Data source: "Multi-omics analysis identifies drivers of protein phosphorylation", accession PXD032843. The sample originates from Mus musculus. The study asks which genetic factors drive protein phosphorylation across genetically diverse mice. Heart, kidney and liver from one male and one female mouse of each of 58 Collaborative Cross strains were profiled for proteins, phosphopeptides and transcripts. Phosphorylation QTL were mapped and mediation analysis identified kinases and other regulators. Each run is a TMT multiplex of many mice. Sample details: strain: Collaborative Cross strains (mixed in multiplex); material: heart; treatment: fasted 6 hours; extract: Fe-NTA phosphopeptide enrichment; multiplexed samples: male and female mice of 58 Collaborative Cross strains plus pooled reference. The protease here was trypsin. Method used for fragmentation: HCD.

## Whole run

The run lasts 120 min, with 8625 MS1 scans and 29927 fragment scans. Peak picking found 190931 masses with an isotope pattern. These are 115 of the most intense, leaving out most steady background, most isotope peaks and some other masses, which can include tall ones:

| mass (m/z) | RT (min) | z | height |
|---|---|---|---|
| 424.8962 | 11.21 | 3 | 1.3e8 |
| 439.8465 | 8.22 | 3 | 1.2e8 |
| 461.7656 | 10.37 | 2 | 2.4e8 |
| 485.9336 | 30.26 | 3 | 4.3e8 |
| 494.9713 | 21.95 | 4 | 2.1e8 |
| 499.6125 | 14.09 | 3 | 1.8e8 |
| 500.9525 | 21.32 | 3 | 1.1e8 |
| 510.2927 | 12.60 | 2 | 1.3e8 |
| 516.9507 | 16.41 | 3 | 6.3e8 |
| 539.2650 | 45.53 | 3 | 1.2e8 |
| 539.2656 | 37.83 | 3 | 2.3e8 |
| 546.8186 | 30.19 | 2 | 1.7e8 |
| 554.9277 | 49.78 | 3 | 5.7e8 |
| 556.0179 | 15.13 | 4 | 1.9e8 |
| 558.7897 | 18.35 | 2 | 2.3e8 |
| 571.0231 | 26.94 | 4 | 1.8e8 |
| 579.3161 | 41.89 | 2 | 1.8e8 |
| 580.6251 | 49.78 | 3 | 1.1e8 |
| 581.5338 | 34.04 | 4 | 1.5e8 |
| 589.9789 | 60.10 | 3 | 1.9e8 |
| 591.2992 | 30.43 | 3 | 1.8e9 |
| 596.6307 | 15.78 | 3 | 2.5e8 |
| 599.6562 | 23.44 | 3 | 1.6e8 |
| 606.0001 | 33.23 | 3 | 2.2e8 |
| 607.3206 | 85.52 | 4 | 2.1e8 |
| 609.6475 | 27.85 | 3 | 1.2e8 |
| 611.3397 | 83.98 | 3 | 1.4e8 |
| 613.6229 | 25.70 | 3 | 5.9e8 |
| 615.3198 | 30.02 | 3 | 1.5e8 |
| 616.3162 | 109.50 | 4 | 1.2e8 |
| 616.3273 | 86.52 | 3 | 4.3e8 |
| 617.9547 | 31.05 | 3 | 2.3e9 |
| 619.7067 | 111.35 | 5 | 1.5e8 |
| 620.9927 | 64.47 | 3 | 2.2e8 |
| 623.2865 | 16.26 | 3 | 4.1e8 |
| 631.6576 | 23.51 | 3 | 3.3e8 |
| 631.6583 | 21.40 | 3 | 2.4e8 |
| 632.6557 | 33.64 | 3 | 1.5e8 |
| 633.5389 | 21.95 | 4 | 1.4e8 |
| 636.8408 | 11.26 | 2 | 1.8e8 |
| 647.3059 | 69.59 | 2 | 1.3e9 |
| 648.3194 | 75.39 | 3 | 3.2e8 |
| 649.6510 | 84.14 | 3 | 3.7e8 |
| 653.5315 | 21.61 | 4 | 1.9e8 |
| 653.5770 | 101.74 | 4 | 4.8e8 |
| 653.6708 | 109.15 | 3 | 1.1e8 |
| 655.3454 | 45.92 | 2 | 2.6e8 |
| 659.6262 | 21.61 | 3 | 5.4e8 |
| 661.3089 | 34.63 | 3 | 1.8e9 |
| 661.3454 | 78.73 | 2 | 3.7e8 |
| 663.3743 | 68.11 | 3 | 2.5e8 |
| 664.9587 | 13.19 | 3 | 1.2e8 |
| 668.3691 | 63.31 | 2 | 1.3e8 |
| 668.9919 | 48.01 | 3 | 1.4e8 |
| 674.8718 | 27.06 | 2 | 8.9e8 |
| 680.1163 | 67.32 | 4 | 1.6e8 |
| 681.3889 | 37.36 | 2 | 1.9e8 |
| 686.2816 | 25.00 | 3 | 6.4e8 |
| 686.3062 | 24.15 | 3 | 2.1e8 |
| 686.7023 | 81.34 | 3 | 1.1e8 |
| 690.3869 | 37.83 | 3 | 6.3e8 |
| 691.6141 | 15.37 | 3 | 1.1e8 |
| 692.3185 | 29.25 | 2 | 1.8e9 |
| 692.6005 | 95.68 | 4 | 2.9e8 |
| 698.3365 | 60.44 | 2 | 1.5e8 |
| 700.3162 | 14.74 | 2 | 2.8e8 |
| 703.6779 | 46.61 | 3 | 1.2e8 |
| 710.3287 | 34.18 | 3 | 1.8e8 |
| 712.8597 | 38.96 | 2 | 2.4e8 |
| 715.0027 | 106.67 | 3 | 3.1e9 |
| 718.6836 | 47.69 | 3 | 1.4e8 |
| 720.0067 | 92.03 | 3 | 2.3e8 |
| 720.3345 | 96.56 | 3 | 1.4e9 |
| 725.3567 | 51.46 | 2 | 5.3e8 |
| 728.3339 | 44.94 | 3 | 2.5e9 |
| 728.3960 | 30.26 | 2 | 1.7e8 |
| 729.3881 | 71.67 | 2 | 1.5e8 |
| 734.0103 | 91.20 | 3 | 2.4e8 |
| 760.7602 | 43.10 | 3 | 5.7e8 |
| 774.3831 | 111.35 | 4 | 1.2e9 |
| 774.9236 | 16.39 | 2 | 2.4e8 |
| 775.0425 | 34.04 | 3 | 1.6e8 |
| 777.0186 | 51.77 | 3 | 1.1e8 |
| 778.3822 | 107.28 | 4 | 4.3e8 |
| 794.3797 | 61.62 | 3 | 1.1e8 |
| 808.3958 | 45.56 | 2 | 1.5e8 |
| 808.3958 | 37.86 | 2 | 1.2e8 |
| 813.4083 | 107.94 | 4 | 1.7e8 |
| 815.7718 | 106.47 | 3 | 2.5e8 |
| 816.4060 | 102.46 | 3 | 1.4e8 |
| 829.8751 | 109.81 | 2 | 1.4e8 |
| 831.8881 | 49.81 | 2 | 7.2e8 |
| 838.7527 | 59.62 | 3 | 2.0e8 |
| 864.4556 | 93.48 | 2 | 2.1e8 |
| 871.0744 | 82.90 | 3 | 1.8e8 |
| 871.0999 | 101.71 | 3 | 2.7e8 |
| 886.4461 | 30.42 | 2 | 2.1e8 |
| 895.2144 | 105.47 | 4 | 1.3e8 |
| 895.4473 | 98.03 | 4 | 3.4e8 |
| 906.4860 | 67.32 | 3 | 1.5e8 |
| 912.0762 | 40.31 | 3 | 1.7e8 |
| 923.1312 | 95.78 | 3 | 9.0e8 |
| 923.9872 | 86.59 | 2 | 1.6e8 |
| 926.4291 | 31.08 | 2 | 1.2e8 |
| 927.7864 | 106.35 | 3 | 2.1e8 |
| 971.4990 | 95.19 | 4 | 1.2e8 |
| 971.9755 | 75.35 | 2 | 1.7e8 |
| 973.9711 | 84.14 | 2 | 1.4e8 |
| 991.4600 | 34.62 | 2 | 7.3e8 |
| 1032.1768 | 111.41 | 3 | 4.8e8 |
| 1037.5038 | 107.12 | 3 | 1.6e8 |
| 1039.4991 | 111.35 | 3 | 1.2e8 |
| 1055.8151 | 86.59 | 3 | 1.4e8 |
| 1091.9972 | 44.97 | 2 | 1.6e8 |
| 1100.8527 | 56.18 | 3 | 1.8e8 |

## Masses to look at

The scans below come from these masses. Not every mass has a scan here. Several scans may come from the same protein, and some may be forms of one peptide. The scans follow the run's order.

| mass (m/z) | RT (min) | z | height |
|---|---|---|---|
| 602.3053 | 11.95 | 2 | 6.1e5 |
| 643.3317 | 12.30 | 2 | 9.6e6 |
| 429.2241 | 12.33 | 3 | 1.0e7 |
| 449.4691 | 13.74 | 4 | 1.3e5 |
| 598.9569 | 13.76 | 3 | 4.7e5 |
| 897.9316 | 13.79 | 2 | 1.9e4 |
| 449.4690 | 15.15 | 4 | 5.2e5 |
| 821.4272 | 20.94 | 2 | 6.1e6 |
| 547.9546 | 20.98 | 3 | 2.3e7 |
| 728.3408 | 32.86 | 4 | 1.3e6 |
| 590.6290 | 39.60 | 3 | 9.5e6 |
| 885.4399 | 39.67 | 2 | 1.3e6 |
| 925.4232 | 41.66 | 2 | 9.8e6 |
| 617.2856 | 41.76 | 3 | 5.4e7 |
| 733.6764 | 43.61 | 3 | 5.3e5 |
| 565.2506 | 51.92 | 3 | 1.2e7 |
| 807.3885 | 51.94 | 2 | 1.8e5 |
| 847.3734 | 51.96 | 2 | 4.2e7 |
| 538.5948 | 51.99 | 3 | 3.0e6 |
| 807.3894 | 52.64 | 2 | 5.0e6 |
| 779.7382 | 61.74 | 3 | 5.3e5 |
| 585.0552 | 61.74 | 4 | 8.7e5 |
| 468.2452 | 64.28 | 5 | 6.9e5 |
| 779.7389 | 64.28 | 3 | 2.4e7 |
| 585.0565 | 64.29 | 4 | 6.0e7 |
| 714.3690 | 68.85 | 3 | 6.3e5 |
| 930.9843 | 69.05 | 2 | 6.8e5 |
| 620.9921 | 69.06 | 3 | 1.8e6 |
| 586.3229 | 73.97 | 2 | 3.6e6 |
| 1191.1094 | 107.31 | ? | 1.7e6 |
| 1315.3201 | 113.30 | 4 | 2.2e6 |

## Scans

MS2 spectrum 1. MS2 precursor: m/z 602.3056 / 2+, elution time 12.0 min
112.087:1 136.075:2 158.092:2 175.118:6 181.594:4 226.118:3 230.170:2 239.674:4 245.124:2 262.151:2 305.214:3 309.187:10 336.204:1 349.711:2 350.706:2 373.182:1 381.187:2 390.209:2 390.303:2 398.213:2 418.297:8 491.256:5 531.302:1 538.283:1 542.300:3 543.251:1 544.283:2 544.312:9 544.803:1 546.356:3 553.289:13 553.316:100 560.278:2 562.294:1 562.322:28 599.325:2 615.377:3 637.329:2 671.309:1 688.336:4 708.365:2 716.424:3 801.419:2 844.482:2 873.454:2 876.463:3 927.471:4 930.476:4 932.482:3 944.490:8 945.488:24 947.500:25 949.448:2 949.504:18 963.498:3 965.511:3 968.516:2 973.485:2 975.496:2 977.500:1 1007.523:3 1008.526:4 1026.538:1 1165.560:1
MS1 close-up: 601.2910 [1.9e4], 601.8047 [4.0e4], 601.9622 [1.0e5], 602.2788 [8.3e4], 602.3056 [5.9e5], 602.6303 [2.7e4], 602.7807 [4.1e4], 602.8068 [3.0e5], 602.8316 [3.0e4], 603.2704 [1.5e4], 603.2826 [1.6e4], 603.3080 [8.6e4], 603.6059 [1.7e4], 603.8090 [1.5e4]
Fragment annotation: 175.12 = y1 +R | 262.15 = y2 +S | 390.21 = y3 +Q | 491.26 = y4 +T | 418.30 = b1 +[TMTpro]-L | 546.36 = b2 +Q | 158.09 = y1-NH3 | 245.12 = y2-NH3 | 373.18 = y3-NH3 | 560.28 = y5-H3PO4 | 688.34 = y6-H3PO4 | 615.38 = b3-H3PO4 | 716.42 = b4-H3PO4 | 844.48 = b5-H3PO4 | 390.30 = a1 | 553.32 = precursor-H3PO4^2 | 112.09 = imm R-NH3 | 305.21 = intact tag
Interpretation: [TMTpro]-LQS[Phospho]TQSR
Match confidence: 90%

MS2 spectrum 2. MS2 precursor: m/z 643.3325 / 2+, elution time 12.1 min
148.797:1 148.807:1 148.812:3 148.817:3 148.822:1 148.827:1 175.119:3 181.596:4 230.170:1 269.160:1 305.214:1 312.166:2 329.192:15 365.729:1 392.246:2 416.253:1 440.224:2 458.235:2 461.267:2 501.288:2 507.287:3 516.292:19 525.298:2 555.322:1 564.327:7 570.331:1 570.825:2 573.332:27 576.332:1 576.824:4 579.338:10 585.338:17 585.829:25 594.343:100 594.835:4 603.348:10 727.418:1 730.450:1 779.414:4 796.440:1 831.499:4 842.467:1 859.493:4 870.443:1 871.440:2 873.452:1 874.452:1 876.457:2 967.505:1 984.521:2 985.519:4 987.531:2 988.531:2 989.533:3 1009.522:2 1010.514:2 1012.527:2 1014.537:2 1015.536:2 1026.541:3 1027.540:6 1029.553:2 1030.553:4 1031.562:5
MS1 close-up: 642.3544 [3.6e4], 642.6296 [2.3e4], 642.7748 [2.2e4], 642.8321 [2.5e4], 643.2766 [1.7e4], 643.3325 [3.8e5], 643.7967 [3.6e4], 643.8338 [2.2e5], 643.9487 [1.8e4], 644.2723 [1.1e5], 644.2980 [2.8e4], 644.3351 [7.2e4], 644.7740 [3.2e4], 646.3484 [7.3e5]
Fragment annotation: 175.12 = y1 +R | 329.19 = y3 +PG | 458.24 = y4 +E | 727.42 = y6 +LR | 392.25 = b1 +[TMTpro]-S | 312.17 = y3-NH3 | 440.22 = y4-H2O | 796.44 = y7-H3PO4 | 461.27 = b2-H3PO4 | 730.45 = b4-H3PO4 | 365.73 = b4-H3PO4^2 | 859.49 = b5-H3PO4 | 507.29 = b7-H3PO4^2 | 594.34 = precursor-H3PO4^2 | 305.21 = intact tag
Interpretation: [TMTpro]-SS[Phospho]LREPGR
Match confidence: 98%

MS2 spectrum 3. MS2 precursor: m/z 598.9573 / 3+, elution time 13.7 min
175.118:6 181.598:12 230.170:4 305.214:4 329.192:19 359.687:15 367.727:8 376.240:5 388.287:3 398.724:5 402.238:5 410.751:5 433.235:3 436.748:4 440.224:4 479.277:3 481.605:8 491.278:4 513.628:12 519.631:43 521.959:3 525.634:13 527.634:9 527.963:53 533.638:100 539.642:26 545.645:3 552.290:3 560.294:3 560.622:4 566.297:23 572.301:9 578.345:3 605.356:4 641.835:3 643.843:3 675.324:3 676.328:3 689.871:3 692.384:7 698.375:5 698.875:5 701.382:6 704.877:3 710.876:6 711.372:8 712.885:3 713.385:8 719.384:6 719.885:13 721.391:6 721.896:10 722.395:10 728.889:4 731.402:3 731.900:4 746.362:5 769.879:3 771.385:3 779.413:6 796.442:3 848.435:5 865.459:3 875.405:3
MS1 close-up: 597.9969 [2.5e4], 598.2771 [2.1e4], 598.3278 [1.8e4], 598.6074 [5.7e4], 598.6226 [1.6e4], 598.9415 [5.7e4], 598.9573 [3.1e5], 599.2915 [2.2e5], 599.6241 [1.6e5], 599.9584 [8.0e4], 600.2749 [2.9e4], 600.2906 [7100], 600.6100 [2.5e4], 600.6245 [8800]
Fragment annotation: 175.12 = y1 +R | 329.19 = y3 +PG | 479.28 = b2 +[TMTpro]-SS | 578.35 = b3 +V | 367.73 = b4^2 +R | 440.22 = y4-H2O | 796.44 = y7-H3PO4 | 398.72 = y7-H3PO4^2 | 402.24 = b5-H3PO4^2 | 566.30 = precursor-H3PO4^3 | 305.21 = intact tag
Interpretation: [TMTpro]-SSVRS[Phospho]S[Phospho]LREPGR
Match confidence: 90%

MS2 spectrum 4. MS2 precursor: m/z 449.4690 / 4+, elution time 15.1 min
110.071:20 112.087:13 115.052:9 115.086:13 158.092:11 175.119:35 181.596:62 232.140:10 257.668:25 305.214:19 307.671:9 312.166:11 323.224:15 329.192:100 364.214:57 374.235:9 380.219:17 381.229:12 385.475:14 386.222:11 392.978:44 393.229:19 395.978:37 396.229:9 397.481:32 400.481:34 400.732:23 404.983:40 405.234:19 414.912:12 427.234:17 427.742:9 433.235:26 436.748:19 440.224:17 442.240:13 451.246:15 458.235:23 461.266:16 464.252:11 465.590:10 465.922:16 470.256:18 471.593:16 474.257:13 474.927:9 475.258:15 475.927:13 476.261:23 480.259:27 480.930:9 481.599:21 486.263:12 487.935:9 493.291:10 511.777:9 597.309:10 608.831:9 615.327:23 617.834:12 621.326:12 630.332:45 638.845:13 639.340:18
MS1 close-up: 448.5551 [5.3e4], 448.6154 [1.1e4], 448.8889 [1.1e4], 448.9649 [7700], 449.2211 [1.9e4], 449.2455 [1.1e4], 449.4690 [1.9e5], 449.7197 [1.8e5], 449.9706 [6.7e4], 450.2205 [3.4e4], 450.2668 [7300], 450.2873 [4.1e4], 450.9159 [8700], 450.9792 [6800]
Fragment annotation: 175.12 = y1 +R | 232.14 = y2 +G | 329.19 = y3 +P | 458.24 = y4 +E | 307.67 = y5^2 +R | 364.21 = y6^2 +L | 158.09 = y1-NH3 | 312.17 = y3-NH3 | 440.22 = y4-H2O | 597.31 = y5-NH3 | 442.24 = y8-H3PO4^2 | 461.27 = b2-H3PO4 | 112.09 = imm R-NH3 | 305.21 = intact tag
Interpretation: [TMTpro]-S[Phospho]SVRSS[Phospho]LREPGR
Match confidence: 35%
Other possibilities: [TMTpro]-SS[Phospho]VRSS[Phospho]LREPGR - 25%; [TMTpro]-S[Phospho]SVRS[Phospho]SLREPGR - 20%; [TMTpro]-SS[Phospho]VRS[Phospho]SLREPGR - 10%
The site of the modification is ambiguous.

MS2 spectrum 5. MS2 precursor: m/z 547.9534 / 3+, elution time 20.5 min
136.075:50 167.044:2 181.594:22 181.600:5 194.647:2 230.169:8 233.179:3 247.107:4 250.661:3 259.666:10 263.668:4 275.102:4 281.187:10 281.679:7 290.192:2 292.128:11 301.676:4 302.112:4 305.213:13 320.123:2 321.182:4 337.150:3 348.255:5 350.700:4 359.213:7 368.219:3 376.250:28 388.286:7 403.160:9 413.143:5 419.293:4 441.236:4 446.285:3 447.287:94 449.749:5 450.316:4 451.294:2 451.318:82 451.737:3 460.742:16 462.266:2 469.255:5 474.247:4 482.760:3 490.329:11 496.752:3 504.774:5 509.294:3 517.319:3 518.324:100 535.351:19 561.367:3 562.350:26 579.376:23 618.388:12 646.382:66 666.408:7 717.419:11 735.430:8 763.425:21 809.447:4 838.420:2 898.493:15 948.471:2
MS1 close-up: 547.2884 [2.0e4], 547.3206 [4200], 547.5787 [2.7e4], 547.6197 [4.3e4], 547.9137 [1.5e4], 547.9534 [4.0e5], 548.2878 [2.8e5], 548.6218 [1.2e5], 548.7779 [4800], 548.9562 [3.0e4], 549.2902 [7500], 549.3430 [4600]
Fragment annotation: 451.32 = y1 +K[TMTpro] | 579.38 = y2 +Q | 290.19 = y2^2 | 666.41 = y3 +S | 376.25 = b1 +[TMTpro]-A | 447.29 = b2 +A | 518.32 = b3 +A | 646.38 = b4 +Q | 809.45 = b5 +Y | 561.37 = y2-H2O | 562.35 = y2-NH3 | 281.68 = y2-NH3^2 | 735.43 = y4-H3PO4 | 368.22 = y4-H3PO4^2 | 898.49 = y5-H3PO4 | 449.75 = y5-H3PO4^2 | 348.26 = a1 | 419.29 = a2 | 490.33 = a3 | 618.39 = a4 | 292.13 = internal-QY | 136.08 = imm Y | 305.21 = intact tag
Interpretation: [TMTpro]-AAAQYS[Phospho]SQK[TMTpro]
Match confidence: 95%

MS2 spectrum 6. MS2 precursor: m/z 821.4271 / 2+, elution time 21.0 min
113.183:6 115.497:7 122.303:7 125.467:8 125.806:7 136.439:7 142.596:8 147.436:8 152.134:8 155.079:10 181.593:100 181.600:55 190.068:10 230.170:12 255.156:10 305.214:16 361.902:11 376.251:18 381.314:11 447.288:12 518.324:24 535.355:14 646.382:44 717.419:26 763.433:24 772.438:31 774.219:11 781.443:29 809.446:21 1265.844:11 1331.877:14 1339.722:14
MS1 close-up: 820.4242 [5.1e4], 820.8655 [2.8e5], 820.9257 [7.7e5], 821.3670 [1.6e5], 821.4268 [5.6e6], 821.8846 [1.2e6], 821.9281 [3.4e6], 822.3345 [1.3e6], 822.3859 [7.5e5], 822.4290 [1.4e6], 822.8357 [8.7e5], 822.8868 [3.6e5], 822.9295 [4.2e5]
The same neutral mass as scan 5, in a different charge state and at about the same time. A modification may sit on another residue here, which would move the fragments between the two sites. Recurring here: that scan's b1, b2, b3, b4 and b5.
Fragment annotation: 376.25 = b1 +[TMTpro]-A | 447.29 = b2 +A | 518.32 = b3 +A | 646.38 = b4 +Q | 809.45 = b5 +Y | 772.44 = precursor-H3PO4^2 | 305.21 = intact tag
Interpretation: [TMTpro]-AAAQYSS[Phospho]QK[TMTpro]
Match confidence: 55%
Other possibilities: [TMTpro]-AAAQYS[Phospho]SQK[TMTpro] - 40%
The site of the modification is ambiguous.

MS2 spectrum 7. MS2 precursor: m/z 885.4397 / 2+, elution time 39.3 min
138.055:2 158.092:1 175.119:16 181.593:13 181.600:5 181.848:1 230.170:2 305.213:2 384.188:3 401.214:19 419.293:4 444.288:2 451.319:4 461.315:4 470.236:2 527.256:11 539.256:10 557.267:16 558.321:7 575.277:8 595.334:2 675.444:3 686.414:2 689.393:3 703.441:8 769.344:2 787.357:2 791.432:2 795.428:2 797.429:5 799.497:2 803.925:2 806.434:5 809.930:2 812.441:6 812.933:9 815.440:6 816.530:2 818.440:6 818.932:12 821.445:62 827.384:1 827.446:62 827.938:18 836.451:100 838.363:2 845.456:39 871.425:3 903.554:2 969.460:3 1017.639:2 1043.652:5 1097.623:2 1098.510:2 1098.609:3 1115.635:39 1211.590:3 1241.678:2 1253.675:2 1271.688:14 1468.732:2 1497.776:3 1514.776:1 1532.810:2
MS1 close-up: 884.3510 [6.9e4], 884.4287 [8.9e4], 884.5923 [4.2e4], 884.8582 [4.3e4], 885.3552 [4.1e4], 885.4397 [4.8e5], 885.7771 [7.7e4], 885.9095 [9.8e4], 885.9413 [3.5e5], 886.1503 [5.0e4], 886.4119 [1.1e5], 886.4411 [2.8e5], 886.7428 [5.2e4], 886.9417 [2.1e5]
Fragment annotation: 175.12 = y1 +R | 401.21 = y3 +PE | 461.32 = b1 +[TMTpro]-R | 703.44 = b3 +LE | 816.53 = b4 +I | 903.55 = b5 +S | 1115.64 = b7 +PD | 558.32 = b7^2 | 158.09 = y1-NH3 | 384.19 = y3-NH3 | 470.24 = y4-H3PO4 | 557.27 = y5-H3PO4 | 769.34 = y7-H3PO4 | 969.46 = y9-H3PO4 | 1098.51 = y10-H3PO4 | 1211.59 = y11-H3PO4 | 686.41 = b3-NH3 | 799.50 = b4-NH3 | 1097.62 = b7-H2O | 1098.61 = b7-NH3 | 1271.69 = b9-H3PO4 | 1497.78 = b11-H3PO4 | 675.44 = a3 | 836.45 = precursor-H3PO4^2 | 305.21 = intact tag
Interpretation: [TMTpro]-RLEISPDSS[Phospho]PER
Match confidence: 95%

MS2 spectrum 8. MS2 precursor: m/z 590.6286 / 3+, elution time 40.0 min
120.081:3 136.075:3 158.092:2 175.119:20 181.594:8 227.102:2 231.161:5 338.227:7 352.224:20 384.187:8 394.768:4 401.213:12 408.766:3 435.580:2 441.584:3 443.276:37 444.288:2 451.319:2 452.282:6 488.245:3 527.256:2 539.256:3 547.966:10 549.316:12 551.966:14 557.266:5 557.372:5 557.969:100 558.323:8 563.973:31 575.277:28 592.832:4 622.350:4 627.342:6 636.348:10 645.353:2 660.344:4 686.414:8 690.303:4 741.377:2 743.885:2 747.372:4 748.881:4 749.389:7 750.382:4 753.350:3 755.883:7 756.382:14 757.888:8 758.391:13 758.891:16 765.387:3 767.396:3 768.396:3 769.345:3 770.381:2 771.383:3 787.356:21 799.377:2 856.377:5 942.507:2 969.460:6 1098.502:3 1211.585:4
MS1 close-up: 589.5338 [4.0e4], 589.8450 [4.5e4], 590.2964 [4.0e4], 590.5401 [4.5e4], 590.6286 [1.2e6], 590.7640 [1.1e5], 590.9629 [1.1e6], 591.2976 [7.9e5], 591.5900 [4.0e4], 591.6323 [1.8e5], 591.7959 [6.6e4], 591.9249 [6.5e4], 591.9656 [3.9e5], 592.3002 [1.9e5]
Fragment annotation: 175.12 = y1 +R | 401.21 = y3 +PE | 488.25 = y4 +S | 575.28 = y5 +S | 690.30 = y6 +D | 787.36 = y7 +P | 231.16 = b1^2 +[TMTpro]-R | 352.22 = b3^2 +LE | 408.77 = b4^2 +I | 158.09 = y1-NH3 | 384.19 = y3-NH3 | 557.27 = y5-H2O | 769.35 = y7-H2O | 856.38 = y8-H3PO4 | 969.46 = y9-H3PO4 | 1098.50 = y10-H3PO4 | 1211.59 = y11-H3PO4 | 557.37 = b2-NH3 | 686.41 = b3-NH3 | 443.28 = b5-H3PO4^2 | 549.32 = b7-H3PO4^2 | 592.83 = b8-H3PO4^2 | 636.35 = b9-H3PO4^2 | 749.39 = b11-H3PO4^2 | 557.97 = precursor-H3PO4^3 | 227.10 = internal-PE
Interpretation: [TMTpro]-RLEIS[Phospho]PDSSPER
Match confidence: 99%

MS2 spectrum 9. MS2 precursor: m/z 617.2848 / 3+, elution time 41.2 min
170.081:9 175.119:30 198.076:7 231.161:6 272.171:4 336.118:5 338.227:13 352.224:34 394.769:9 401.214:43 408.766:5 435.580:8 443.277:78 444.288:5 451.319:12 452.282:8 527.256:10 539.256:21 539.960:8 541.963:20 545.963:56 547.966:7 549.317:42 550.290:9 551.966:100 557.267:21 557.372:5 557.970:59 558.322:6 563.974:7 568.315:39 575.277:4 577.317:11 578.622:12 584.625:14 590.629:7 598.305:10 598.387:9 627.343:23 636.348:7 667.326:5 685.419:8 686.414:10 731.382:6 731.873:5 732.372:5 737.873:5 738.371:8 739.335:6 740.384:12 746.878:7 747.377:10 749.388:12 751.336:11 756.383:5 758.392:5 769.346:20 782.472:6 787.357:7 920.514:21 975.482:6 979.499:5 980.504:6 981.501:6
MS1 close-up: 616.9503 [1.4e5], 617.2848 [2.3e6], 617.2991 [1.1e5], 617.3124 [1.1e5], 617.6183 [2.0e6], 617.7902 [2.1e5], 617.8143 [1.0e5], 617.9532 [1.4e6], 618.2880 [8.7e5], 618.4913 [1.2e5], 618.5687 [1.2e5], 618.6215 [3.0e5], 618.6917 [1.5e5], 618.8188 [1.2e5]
Compared with scan 7, this peptide measures about 79.97 Da heavier. The peaks in common include scan 7's y1 and y3. Shifted by that mass, divided by the ion's charge: scan 7's b7^2 to 598.31.
Fragment annotation: 175.12 = y1 +R | 401.21 = y3 +PE | 231.16 = b1^2 +[TMTpro]-R | 352.22 = b3^2 +LE | 408.77 = b4^2 +I | 598.31 = b7^2 +S[Phospho]PD | 557.27 = y5-H3PO4 | 769.35 = y7-H3PO4 | 557.37 = b2-NH3 | 686.41 = b3-NH3 | 443.28 = b5-H3PO4^2 | 549.32 = b7-H3PO4^2 | 584.63 = precursor-H3PO4^3
Interpretation: [TMTpro]-RLEIS[Phospho]PDSS[Phospho]PER
Match confidence: 90%
Other possibilities: [TMTpro]-RLEIS[Phospho]PDS[Phospho]SPER - 10%
The site of the modification is ambiguous.

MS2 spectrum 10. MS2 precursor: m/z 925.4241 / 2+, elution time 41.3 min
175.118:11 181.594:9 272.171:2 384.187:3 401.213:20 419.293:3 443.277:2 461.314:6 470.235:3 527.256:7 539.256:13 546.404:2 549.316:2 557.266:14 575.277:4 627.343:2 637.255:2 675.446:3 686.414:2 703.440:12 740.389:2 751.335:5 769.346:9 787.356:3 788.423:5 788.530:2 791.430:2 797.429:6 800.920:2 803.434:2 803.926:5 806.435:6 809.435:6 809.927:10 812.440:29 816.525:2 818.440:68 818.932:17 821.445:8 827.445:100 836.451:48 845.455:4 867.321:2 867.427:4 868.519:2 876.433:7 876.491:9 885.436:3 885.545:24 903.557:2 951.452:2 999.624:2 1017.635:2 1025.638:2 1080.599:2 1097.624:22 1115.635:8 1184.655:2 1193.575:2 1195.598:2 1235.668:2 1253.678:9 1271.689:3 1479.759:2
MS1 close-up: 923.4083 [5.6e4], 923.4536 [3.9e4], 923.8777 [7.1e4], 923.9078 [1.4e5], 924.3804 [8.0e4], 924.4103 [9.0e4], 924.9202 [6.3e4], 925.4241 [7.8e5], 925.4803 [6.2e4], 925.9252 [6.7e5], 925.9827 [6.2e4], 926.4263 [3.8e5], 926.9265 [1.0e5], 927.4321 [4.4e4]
Relative to scan 7, this peptide measures about 79.97 Da heavier. The peaks in common include that scan's b1, b3, b4, y1 and y3. Moved by the same mass: scan 7's b7 to 1195.60.
Fragment annotation: 175.12 = y1 +R | 401.21 = y3 +PE | 867.32 = y7 | 461.31 = b1 +[TMTpro]-R | 703.44 = b3 +LE | 816.53 = b4 +I | 1195.60 = b7 +S[Phospho]PD | 384.19 = y3-NH3 | 470.24 = y4-H3PO4 | 557.27 = y5-H3PO4 | 769.35 = y7-H3PO4 | 686.41 = b3-NH3 | 885.55 = b5-H3PO4 | 1097.62 = b7-H3PO4 | 549.32 = b7-H3PO4^2 | 1184.66 = b8-H3PO4 | 546.40 = a2 | 675.45 = a3 | 788.53 = a4 | 876.43 = precursor-H3PO4^2
Interpretation: [TMTpro]-RLEIS[Phospho]PDSS[Phospho]PER
Match confidence: 98%

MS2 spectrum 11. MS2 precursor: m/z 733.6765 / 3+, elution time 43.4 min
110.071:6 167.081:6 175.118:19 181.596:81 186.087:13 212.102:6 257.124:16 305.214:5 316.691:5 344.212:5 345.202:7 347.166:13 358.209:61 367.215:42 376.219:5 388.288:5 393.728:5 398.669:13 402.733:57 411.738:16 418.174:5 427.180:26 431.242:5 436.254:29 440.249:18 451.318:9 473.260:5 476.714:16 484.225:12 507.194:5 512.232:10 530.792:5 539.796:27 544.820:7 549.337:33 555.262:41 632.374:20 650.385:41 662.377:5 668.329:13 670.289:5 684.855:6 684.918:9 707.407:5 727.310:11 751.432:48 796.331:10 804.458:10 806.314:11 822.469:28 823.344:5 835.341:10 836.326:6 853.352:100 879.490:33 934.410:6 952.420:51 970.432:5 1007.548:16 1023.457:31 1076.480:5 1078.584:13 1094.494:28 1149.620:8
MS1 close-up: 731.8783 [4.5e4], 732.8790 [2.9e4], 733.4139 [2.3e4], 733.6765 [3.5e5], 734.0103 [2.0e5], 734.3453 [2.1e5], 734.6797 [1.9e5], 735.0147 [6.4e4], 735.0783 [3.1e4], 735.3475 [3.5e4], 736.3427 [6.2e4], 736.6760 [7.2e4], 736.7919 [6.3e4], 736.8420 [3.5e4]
Fragment annotation: 175.12 = y1 +R | 347.17 = y3 +GD | 484.23 = y4 +H | 555.26 = y5 +A | 670.29 = y6 +D | 727.31 = y7 +G | 436.25 = b1 +[TMTpro]-M | 549.34 = b2 +L | 650.39 = b3 +T | 751.43 = b4 +T | 822.47 = b5 +A | 879.49 = b6 +G | 1007.55 = b7 +Q | 1078.58 = b8 +A | 1149.62 = b9 +A | 796.33 = y8-H3PO4 | 398.67 = y8-H3PO4^2 | 853.35 = y9-H3PO4 | 427.18 = y9-H3PO4^2 | 952.42 = y10-H3PO4 | 476.71 = y10-H3PO4^2 | 1023.46 = y11-H3PO4 | 512.23 = y11-H3PO4^2 | 1094.49 = y12-H3PO4 | 632.37 = b3-H2O | 804.46 = b5-H2O | 186.09 = internal-GQ | 257.12 = internal-AGQ | 110.07 = imm H | 305.21 = intact tag
Interpretation: [TMTpro]-MLTTAGQAAVGS[Phospho]GDAHGDR
Match confidence: 99%

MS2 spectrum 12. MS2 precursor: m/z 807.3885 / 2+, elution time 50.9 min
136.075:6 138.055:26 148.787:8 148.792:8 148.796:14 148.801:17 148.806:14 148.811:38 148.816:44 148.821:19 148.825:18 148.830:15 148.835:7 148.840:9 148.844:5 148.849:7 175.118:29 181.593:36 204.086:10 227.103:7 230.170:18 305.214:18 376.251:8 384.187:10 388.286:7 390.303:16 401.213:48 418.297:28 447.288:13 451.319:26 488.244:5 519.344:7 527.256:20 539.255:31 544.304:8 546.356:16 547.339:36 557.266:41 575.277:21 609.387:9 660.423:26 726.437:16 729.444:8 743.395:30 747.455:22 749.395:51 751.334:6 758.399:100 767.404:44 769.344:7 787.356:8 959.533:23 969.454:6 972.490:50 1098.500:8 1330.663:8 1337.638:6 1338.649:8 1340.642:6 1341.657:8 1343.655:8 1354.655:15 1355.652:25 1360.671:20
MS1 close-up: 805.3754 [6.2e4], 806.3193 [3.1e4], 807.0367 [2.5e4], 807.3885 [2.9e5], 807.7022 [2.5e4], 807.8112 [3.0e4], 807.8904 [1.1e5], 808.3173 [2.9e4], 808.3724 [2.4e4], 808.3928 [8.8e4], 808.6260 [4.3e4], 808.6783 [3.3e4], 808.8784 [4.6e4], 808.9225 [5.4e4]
Compared with scan 8, this peptide measures about 156.10 Da lighter. Shared peaks include that scan's y1, y3 and y4.
Fragment annotation: 175.12 = y1 +R | 401.21 = y3 +PE | 488.24 = y4 +S | 418.30 = b1 +[TMTpro]-L | 547.34 = b2 +E | 660.42 = b3 +I | 747.46 = b4 +S | 959.53 = b6 +PD | 384.19 = y3-NH3 | 557.27 = y5-H3PO4 | 769.34 = y7-H3PO4 | 969.45 = y9-H3PO4 | 1098.50 = y10-H3PO4 | 729.44 = b4-H2O | 390.30 = a1 | 519.34 = a2 | 758.40 = precursor-H3PO4^2 | 305.21 = intact tag
Interpretation: [TMTpro]-LEISPDS[Phospho]SPER
Match confidence: 60%
Other possibilities: [TMTpro]-LEISPDSS[Phospho]PER - 35%
The site of the modification is ambiguous.

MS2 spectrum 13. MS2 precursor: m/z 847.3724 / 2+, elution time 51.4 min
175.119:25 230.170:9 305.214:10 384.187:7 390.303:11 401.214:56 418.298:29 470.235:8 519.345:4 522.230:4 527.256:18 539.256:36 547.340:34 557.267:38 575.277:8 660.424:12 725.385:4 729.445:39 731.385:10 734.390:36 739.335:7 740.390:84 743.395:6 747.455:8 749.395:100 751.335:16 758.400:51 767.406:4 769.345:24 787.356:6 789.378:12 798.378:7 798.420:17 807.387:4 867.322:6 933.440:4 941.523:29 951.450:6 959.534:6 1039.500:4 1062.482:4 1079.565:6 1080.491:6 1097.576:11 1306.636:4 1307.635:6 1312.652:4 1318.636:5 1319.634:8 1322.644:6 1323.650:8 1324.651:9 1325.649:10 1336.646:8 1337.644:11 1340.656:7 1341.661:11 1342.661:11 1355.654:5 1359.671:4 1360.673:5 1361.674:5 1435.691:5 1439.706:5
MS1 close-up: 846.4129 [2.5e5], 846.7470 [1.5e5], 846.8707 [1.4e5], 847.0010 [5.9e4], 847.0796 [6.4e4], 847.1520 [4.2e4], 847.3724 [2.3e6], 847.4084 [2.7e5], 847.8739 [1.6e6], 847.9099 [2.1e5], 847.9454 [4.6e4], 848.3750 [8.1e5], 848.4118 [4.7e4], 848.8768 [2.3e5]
Relative to scan 7, this peptide measures about 76.13 Da lighter. Recurring here: scan 7's y1 and y3. Moved by the same mass: scan 7's b7 to 1039.50 (b6 here).
Fragment annotation: 175.12 = y1 +R | 401.21 = y3 +PE | 867.32 = y7 | 418.30 = b1 +[TMTpro]-L | 547.34 = b2 +E | 660.42 = b3 +I | 1039.50 = b6 +S[Phospho]PD | 384.19 = y3-NH3 | 470.24 = y4-H3PO4 | 557.27 = y5-H3PO4 | 769.35 = y7-H3PO4 | 729.45 = b4-H3PO4 | 941.52 = b6-H3PO4 | 390.30 = a1 | 519.35 = a2 | 798.38 = precursor-H3PO4^2 | 305.21 = intact tag
Interpretation: [TMTpro]-LEIS[Phospho]PDSS[Phospho]PER
Match confidence: 98%

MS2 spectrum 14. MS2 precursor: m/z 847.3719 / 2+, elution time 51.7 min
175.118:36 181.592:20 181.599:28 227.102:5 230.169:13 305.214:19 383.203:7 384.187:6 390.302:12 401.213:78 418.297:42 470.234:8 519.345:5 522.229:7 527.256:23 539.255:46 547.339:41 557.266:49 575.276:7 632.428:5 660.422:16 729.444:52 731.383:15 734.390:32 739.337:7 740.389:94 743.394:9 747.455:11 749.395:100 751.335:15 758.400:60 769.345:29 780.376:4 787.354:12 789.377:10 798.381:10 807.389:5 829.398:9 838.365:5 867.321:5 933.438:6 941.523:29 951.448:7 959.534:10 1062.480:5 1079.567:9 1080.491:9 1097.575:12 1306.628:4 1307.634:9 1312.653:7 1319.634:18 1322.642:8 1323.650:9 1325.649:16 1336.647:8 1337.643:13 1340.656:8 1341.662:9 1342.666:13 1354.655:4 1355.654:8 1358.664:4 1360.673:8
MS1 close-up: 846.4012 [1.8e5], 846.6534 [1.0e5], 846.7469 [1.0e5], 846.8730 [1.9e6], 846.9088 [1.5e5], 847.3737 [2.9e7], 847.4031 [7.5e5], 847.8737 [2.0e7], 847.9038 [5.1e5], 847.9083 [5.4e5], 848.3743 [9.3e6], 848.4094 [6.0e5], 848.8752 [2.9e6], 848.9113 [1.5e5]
The same precursor as scan 13 and at about the same time. Shared peaks include scan 13's b1, b2, b3, y1, y3 and y7.
Fragment annotation: 175.12 = y1 +R | 401.21 = y3 +PE | 867.32 = y7 | 418.30 = b1 +[TMTpro]-L | 547.34 = b2 +E | 660.42 = b3 +I | 383.20 = y3-H2O | 384.19 = y3-NH3 | 470.23 = y4-H3PO4 | 557.27 = y5-H3PO4 | 769.35 = y7-H3PO4 | 729.44 = b4-H3PO4 | 941.52 = b6-H3PO4 | 390.30 = a1 | 519.35 = a2 | 632.43 = a3 | 798.38 = precursor-H3PO4^2 | 838.37 = precursor-H2O^2 | 305.21 = intact tag
Interpretation: [TMTpro]-LEIS[Phospho]PDSS[Phospho]PER
Match confidence: 98%

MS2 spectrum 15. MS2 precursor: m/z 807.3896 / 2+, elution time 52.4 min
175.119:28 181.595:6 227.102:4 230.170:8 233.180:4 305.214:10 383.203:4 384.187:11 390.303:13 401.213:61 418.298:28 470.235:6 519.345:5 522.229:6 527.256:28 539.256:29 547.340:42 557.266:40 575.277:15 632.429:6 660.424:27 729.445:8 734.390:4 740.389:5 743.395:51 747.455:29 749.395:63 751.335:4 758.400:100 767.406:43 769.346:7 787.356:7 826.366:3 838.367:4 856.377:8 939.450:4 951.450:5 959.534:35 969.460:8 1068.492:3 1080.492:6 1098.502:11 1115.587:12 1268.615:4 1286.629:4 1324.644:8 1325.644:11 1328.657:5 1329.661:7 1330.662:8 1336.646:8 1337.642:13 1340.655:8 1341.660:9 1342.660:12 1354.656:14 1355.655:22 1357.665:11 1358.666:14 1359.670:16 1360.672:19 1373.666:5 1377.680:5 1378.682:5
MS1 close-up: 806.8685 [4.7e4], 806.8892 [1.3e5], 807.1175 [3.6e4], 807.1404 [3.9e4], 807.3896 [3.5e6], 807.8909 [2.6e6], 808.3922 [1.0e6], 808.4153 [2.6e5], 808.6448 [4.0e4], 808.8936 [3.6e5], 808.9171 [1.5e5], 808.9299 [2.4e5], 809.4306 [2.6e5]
Against scan 14, the neutral mass is about 79.96 Da lighter. Recurring here: scan 14's b1, b2, b3, y1 and y3.
Fragment annotation: 175.12 = y1 +R | 401.21 = y3 +PE | 418.30 = b1 +[TMTpro]-L | 547.34 = b2 +E | 660.42 = b3 +I | 747.46 = b4 +S | 959.53 = b6 +PD | 383.20 = y3-H2O | 384.19 = y3-NH3 | 470.24 = y4-H3PO4 | 557.27 = y5-H3PO4 | 769.35 = y7-H3PO4 | 856.38 = y8-H3PO4 | 969.46 = y9-H3PO4 | 1098.50 = y10-H3PO4 | 729.45 = b4-H2O | 1115.59 = b8-H3PO4 | 390.30 = a1 | 519.35 = a2 | 632.43 = a3 | 758.40 = precursor-H3PO4^2 | 227.10 = internal-PE | 305.21 = intact tag
Interpretation: [TMTpro]-LEISPDSS[Phospho]PER
Match confidence: 98%

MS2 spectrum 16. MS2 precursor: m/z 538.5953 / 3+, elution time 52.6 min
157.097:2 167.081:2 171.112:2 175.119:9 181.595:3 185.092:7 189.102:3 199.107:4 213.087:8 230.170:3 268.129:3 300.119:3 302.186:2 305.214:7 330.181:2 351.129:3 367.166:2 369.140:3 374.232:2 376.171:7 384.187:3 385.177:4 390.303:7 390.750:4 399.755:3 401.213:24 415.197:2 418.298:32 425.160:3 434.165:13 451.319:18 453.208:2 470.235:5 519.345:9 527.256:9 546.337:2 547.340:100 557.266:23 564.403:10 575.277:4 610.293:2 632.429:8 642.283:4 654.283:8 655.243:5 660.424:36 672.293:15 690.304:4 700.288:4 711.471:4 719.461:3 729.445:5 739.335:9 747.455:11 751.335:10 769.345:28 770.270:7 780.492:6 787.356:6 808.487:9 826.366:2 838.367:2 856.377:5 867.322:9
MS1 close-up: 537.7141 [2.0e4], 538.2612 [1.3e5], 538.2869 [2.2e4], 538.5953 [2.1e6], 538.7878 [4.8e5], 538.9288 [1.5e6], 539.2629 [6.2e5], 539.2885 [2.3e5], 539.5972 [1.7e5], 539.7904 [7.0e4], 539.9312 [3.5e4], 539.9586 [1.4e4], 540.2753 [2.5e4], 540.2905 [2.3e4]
The same neutral mass as scan 15, in a different charge state and at about the same time. Recurring here: scan 15's b1, b2, b3, b4, y1 and y3.
Fragment annotation: 175.12 = y1 +R | 401.21 = y3 +PE | 655.24 = y5 +SS[Phospho] | 770.27 = y6 +D | 867.32 = y7 +P | 434.17 = y7^2 | 418.30 = b1 +[TMTpro]-L | 547.34 = b2 +E | 660.42 = b3 +I | 747.46 = b4 +S | 384.19 = y3-NH3 | 470.24 = y4-H3PO4 | 557.27 = y5-H3PO4 | 672.29 = y6-H3PO4 | 769.35 = y7-H3PO4 | 385.18 = y7-H3PO4^2 | 425.16 = y7-H2O^2 | 856.38 = y8-H3PO4 | 729.45 = b4-H2O | 390.30 = a1 | 519.35 = a2 | 632.43 = a3 | 719.46 = a4 | 157.10 = internal-SP-CO | 167.08 = internal-SP-H2O | 185.09 = internal-SP | 213.09 = internal-PD | 300.12 = internal-SPD | 305.21 = intact tag
Interpretation: [TMTpro]-LEISPDSS[Phospho]PER
Match confidence: 95%

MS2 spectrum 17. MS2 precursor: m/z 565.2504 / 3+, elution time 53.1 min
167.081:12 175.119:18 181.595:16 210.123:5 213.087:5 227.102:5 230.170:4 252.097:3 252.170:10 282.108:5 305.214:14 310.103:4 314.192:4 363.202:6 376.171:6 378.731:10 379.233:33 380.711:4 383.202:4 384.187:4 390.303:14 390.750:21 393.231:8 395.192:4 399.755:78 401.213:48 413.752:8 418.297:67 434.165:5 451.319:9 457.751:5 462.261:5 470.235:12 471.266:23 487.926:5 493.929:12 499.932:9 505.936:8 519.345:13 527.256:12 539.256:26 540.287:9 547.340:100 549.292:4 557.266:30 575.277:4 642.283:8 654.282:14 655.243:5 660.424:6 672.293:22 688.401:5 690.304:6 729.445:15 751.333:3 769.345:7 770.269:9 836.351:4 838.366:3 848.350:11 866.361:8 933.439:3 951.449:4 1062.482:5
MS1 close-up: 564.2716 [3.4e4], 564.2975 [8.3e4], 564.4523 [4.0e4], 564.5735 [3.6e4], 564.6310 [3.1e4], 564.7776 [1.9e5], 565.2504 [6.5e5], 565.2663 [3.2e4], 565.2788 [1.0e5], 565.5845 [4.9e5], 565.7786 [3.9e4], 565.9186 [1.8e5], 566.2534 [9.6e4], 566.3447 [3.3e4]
The same neutral mass as scan 14, in a different charge state. The peaks in common include scan 14's b1, b2, b3, y1 and y3.
Fragment annotation: 175.12 = y1 +R | 401.21 = y3 +PE | 655.24 = y5 +SS[Phospho] | 770.27 = y6 +D | 434.17 = y7^2 +P | 418.30 = b1 +[TMTpro]-L | 547.34 = b2 +E | 660.42 = b3 +I | 383.20 = y3-H2O | 384.19 = y3-NH3 | 470.24 = y4-H3PO4 | 557.27 = y5-H3PO4 | 672.29 = y6-H3PO4 | 769.35 = y7-H3PO4 | 729.45 = b4-H3PO4 | 390.30 = a1 | 519.35 = a2 | 213.09 = internal-PD | 227.10 = internal-PE | 305.21 = intact tag
Interpretation: [TMTpro]-LEIS[Phospho]PDSS[Phospho]PER
Match confidence: 95%

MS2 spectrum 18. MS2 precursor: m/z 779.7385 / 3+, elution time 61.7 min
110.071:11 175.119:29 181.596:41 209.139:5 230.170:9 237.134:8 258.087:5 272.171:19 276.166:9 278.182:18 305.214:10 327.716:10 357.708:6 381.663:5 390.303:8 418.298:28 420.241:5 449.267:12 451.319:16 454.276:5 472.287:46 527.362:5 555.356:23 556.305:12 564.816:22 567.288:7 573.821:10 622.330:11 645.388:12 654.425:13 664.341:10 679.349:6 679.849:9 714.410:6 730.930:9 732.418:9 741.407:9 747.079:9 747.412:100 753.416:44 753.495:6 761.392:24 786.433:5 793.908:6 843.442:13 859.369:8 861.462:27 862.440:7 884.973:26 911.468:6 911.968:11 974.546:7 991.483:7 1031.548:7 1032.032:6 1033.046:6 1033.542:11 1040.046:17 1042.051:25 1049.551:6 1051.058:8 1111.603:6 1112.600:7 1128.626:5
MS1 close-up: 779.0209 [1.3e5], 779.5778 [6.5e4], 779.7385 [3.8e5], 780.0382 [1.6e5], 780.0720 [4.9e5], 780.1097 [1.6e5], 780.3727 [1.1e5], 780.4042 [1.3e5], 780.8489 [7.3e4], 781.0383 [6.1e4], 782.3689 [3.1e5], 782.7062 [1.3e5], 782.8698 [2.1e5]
Fragment annotation: 175.12 = y1 +R | 276.17 = y2 +T | 472.29 = y4 +PV | 418.30 = b1 +[TMTpro]-L | 555.36 = b2 +H | 278.18 = b2^2 | 654.43 = b3 +V | 327.72 = b3^2 | 753.50 = b4 +V | 1111.60 = b7 +END | 556.31 = b7^2 | 454.28 = y4-H2O | 1128.63 = y10-H3PO4 | 564.82 = y10-H3PO4^2 | 622.33 = y11-H3PO4^2 | 679.35 = y12-H3PO4^2 | 911.47 = y16-H3PO4^2 | 390.30 = a1 | 527.36 = a2 | 747.08 = precursor-H3PO4^3 | 110.07 = imm H | 305.21 = intact tag | 679.85 = y12-H3PO4^2 isotope | 911.97 = y16-H3PO4^2 isotope | 1112.60 = b7 isotope
Interpretation: [TMTpro]-LHVVENDFVGRQS[Phospho]PVTR
Match confidence: 99%

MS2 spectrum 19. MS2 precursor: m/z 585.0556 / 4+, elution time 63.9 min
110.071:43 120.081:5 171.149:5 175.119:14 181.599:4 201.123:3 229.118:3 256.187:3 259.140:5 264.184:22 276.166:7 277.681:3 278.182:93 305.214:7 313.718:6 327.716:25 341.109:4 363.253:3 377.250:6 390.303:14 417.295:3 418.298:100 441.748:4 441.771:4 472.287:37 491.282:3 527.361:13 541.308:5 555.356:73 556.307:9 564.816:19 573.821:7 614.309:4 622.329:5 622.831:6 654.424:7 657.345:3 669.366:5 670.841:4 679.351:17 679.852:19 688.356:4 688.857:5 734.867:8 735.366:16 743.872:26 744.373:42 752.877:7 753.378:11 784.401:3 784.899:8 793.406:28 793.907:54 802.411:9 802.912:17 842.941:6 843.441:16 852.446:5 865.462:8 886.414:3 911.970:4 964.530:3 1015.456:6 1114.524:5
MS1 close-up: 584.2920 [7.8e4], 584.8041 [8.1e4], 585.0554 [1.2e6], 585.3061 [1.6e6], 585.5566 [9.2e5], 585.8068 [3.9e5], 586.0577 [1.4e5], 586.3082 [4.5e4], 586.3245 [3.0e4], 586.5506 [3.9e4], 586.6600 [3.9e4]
The same neutral mass as scan 18, at another charge, but 2 min later. Shared peaks include scan 18's b2, b2^2, b3, b3^2, b7^2, y1, y2 and y4.
Fragment annotation: 175.12 = y1 +R | 276.17 = y2 +T | 472.29 = y4 +PV | 418.30 = b1 +[TMTpro]-L | 555.36 = b2 +H | 278.18 = b2^2 | 654.42 = b3 +V | 327.72 = b3^2 | 377.25 = b4^2 +V | 441.77 = b5^2 +E | 556.31 = b7^2 +ND | 259.14 = y2-NH3 | 541.31 = y5-H3PO4 | 669.37 = y6-H3PO4 | 441.75 = y8-H3PO4^2 | 491.28 = y9-H3PO4^2 | 564.82 = y10-H3PO4^2 | 622.33 = y11-H3PO4^2 | 679.35 = y12-H3PO4^2 | 743.87 = y13-H3PO4^2 | 793.41 = y14-H3PO4^2 | 842.94 = y15-H3PO4^2 | 390.30 = a1 | 527.36 = a2 | 201.12 = internal-VT | 229.12 = internal-VE | 110.07 = imm H | 120.08 = imm F | 305.21 = intact tag | 622.83 = y11-H3PO4^2 isotope | 679.85 = y12-H3PO4^2 isotope | 744.37 = y13-H3PO4^2 isotope
Interpretation: [TMTpro]-LHVVENDFVGRQS[Phospho]PVTR
Match confidence: 99%

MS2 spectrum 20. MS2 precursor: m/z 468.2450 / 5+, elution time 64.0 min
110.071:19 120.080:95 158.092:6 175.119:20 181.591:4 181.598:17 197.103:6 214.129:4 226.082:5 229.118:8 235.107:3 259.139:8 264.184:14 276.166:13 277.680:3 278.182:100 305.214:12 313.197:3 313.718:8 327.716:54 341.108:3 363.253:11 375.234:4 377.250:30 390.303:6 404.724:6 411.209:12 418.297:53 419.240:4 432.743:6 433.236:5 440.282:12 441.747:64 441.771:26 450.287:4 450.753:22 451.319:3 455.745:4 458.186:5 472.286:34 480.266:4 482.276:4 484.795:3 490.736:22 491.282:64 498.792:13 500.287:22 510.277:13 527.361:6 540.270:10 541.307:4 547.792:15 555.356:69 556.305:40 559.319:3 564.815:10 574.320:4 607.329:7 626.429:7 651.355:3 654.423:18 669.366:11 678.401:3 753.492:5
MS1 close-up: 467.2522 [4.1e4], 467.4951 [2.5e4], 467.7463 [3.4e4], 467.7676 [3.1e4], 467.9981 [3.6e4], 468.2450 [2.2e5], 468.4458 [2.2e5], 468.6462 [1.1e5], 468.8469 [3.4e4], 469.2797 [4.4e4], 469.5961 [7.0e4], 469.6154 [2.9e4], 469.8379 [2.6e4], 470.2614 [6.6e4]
The same neutral mass as scan 19, at another charge and at about the same time. Recurring here: that scan's b3, b3^2, b4^2, b5^2, b7^2, y1, y2 and y4.
Fragment annotation: 175.12 = y1 +R | 276.17 = y2 +T | 375.23 = y3 +V | 472.29 = y4 +P | 490.74 = y8^2 | 540.27 = y9^2 +V | 418.30 = b1 +[TMTpro]-L | 555.36 = b2 +H | 278.18 = b2^2 | 654.42 = b3 +V | 327.72 = b3^2 | 753.49 = b4 +V | 377.25 = b4^2 | 441.77 = b5^2 +E | 498.79 = b6^2 +N | 556.31 = b7^2 +D | 158.09 = y1-NH3 | 259.14 = y2-NH3 | 541.31 = y5-H3PO4 | 669.37 = y6-H3PO4 | 441.75 = y8-H3PO4^2 | 491.28 = y9-H3PO4^2 | 564.82 = y10-H3PO4^2 | 547.79 = b7-NH3^2 | 390.30 = a1 | 527.36 = a2 | 626.43 = a3 | 214.13 = internal-GR | 229.12 = internal-VE | 313.20 = internal-VGR | 458.19 = internal-VEND | 110.07 = imm H | 120.08 = imm F | 305.21 = intact tag
Interpretation: [TMTpro]-LHVVENDFVGRQS[Phospho]PVTR
Match confidence: 99%

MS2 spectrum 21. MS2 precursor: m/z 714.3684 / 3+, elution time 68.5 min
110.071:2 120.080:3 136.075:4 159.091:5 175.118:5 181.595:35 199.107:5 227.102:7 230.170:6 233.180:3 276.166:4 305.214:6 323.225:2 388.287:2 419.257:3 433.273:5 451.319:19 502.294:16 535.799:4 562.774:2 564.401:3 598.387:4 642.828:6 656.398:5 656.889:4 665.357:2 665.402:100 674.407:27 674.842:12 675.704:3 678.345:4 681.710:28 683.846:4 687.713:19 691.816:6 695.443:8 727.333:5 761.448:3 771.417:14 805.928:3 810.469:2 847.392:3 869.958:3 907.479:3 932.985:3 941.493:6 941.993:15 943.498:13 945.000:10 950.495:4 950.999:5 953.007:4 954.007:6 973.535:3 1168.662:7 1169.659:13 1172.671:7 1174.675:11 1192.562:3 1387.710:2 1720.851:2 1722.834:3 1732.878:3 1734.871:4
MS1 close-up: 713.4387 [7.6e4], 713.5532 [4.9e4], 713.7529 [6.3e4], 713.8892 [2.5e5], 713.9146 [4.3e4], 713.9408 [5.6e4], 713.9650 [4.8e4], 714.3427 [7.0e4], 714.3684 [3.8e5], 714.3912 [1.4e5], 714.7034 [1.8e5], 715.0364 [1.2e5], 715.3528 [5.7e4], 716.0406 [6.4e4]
Fragment annotation: 451.32 = y1 +K[TMTpro] | 564.40 = y2 +L | 695.44 = y3 +M | 810.47 = y4 +D | 973.54 = y5 +Y | 771.42 = y10^2 | 433.27 = b1 +[TMTpro]-Q | 805.93 = y11-H3PO4^2 | 502.29 = b2-H3PO4 | 535.80 = b7-H3PO4^2 | 674.84 = b9-H3PO4^2 | 681.71 = precursor-H3PO4^3 | 136.08 = imm Y | 305.21 = intact tag
Interpretation: [TMTpro]-QS[Phospho]PVTRDYDMLK[TMTpro]
Match confidence: 98%

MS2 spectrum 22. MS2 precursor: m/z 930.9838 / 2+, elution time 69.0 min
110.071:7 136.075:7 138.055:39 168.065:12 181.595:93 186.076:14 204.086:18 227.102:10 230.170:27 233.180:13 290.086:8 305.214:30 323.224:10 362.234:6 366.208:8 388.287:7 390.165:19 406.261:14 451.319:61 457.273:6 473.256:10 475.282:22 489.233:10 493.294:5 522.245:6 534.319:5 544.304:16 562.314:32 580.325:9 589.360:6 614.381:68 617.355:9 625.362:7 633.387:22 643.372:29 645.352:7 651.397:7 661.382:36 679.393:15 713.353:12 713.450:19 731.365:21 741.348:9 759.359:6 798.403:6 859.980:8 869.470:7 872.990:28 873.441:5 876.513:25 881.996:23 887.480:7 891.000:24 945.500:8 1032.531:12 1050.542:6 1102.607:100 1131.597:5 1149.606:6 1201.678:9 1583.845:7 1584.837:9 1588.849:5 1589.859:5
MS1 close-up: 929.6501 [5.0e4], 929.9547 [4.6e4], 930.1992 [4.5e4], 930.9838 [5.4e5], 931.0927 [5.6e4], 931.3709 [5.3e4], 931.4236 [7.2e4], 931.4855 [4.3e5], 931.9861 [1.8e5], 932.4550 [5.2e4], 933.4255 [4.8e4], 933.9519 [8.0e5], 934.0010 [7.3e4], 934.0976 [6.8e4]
Fragment annotation: 451.32 = y1 +K[TMTpro] | 614.38 = y2 +Y | 713.45 = y3 +V | 876.51 = y4 +Y | 1102.61 = y6 +PE | 1201.68 = y7 +V | 406.26 = b1 +[TMTpro]-T | 493.29 = b2 +S | 759.36 = b4 +S[Phospho]V | 475.28 = b2-H2O | 562.31 = b3-H3PO4 | 661.38 = b4-H3PO4 | 741.35 = b4-H2O | 887.48 = b6-H3PO4 | 1050.54 = b7-H3PO4 | 1149.61 = b8-H3PO4 | 731.37 = a4 | 882.00 = precursor-H3PO4^2 | 227.10 = internal-PE | 390.17 = internal-PEY | 489.23 = internal-VPEY | 136.08 = imm Y | 305.21 = intact tag
Interpretation: [TMTpro]-TSS[Phospho]VPEYVYK[TMTpro]
Match confidence: 85%
Other possibilities: [TMTpro]-TS[Phospho]SVPEYVYK[TMTpro] - 15%
The site of the modification is ambiguous.

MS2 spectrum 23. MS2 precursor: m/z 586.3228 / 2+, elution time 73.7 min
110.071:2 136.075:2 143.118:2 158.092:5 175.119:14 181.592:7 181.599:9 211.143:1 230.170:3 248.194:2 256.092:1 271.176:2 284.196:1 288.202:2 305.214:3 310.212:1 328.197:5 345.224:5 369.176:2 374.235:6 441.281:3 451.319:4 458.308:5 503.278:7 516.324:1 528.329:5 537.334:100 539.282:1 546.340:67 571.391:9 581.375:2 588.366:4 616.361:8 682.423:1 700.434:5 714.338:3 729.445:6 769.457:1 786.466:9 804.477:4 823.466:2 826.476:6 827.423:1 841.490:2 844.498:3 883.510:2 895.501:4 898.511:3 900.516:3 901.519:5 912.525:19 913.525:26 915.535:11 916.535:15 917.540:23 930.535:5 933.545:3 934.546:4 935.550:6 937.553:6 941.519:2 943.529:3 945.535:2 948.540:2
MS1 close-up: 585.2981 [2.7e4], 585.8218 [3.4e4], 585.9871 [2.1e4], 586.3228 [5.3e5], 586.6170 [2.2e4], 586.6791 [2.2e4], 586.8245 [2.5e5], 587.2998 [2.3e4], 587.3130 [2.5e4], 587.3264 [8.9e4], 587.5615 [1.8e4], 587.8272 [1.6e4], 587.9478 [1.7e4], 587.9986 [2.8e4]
Fragment annotation: 175.12 = y1 +R | 288.20 = y2 +L | 345.22 = y3 +G | 458.31 = y4 +L | 571.39 = y5 +I | 700.43 = y6 +E | 714.34 = b3 +[TMTpro]-S[Phospho]EI | 827.42 = b4 +L | 158.09 = y1-NH3 | 271.18 = y2-NH3 | 328.20 = y3-NH3 | 441.28 = y4-NH3 | 682.42 = y6-H2O | 503.28 = b2-H3PO4 | 616.36 = b3-H3PO4 | 729.45 = b4-H3PO4 | 786.47 = b5-H3PO4 | 537.33 = precursor-H3PO4^2 | 284.20 = internal-ILG | 305.21 = intact tag
Interpretation: [TMTpro]-S[Phospho]EILGLR
Match confidence: 99%

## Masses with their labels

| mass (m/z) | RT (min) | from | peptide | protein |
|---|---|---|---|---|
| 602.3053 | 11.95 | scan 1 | [TMTpro]-LQS[Phospho]TQSR | Pkp2 |
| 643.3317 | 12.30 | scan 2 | [TMTpro]-SS[Phospho]LREPGR | Pkp2 |
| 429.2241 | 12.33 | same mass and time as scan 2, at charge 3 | [TMTpro]-SS[Phospho]LREPGR | Pkp2 |
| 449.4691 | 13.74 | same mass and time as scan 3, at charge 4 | [TMTpro]-SSVRS[Phospho]S[Phospho]LREPGR | Pkp2 |
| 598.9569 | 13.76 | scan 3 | [TMTpro]-SSVRS[Phospho]S[Phospho]LREPGR | Pkp2 |
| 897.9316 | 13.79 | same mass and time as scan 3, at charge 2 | [TMTpro]-SSVRS[Phospho]S[Phospho]LREPGR | Pkp2 |
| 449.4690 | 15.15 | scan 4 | [TMTpro]-S[Phospho]SVRSS[Phospho]LREPGR (site uncertain) | Pkp2 |
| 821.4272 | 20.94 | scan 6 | [TMTpro]-AAAQYSS[Phospho]QK[TMTpro] (site uncertain) | Pkp2 |
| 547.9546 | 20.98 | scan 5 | [TMTpro]-AAAQYS[Phospho]SQK[TMTpro] | Pkp2 |
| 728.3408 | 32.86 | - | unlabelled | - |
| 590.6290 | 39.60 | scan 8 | [TMTpro]-RLEIS[Phospho]PDSSPER | Pkp2 |
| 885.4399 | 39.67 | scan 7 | [TMTpro]-RLEISPDSS[Phospho]PER | Pkp2 |
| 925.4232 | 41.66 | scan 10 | [TMTpro]-RLEIS[Phospho]PDSS[Phospho]PER | Pkp2 |
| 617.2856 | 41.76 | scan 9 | [TMTpro]-RLEIS[Phospho]PDSS[Phospho]PER (site uncertain) | Pkp2 |
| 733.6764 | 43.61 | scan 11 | [TMTpro]-MLTTAGQAAVGS[Phospho]GDAHGDR | Pkp2 |
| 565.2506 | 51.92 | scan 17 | [TMTpro]-LEIS[Phospho]PDSS[Phospho]PER | Pkp2 |
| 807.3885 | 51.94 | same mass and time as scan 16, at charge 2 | [TMTpro]-LEISPDSS[Phospho]PER | Pkp2 |
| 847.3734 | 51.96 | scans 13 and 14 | [TMTpro]-LEIS[Phospho]PDSS[Phospho]PER | Pkp2 |
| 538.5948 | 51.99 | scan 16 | [TMTpro]-LEISPDSS[Phospho]PER | Pkp2 |
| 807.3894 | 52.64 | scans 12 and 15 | [TMTpro]-LEISPDSS[Phospho]PER | Pkp2 |
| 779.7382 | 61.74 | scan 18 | [TMTpro]-LHVVENDFVGRQS[Phospho]PVTR | Pkp2 |
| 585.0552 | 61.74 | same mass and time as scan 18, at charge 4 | [TMTpro]-LHVVENDFVGRQS[Phospho]PVTR | Pkp2 |
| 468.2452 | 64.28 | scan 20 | [TMTpro]-LHVVENDFVGRQS[Phospho]PVTR | Pkp2 |
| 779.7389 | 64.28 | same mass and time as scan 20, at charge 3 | [TMTpro]-LHVVENDFVGRQS[Phospho]PVTR | Pkp2 |
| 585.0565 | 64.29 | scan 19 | [TMTpro]-LHVVENDFVGRQS[Phospho]PVTR | Pkp2 |
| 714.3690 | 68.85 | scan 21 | [TMTpro]-QS[Phospho]PVTRDYDMLK[TMTpro] | Pkp2 |
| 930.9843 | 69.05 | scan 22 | [TMTpro]-TSS[Phospho]VPEYVYK[TMTpro] (site uncertain) | Pkp2 |
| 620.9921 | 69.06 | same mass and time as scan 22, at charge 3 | [TMTpro]-TSS[Phospho]VPEYVYK[TMTpro] (site uncertain) | Pkp2 |
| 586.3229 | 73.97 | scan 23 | [TMTpro]-S[Phospho]EILGLR | Pkp2 |
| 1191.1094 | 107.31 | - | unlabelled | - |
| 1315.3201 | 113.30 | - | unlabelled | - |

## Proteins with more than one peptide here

- Scans 1, 2, 3, 4, 5, 6, 7, 8, 9, 10, 11, 12, 13, 14, 15, 16, 17, 18, 19, 20, 21, 22 and 23: 11 peptides of Plakophilin-2 (Pkp2, Q9CQ73). These scans cover residues 80-112, 126-134, 147-158, 188-194, 249-255 and 264-294 of its 795 residues.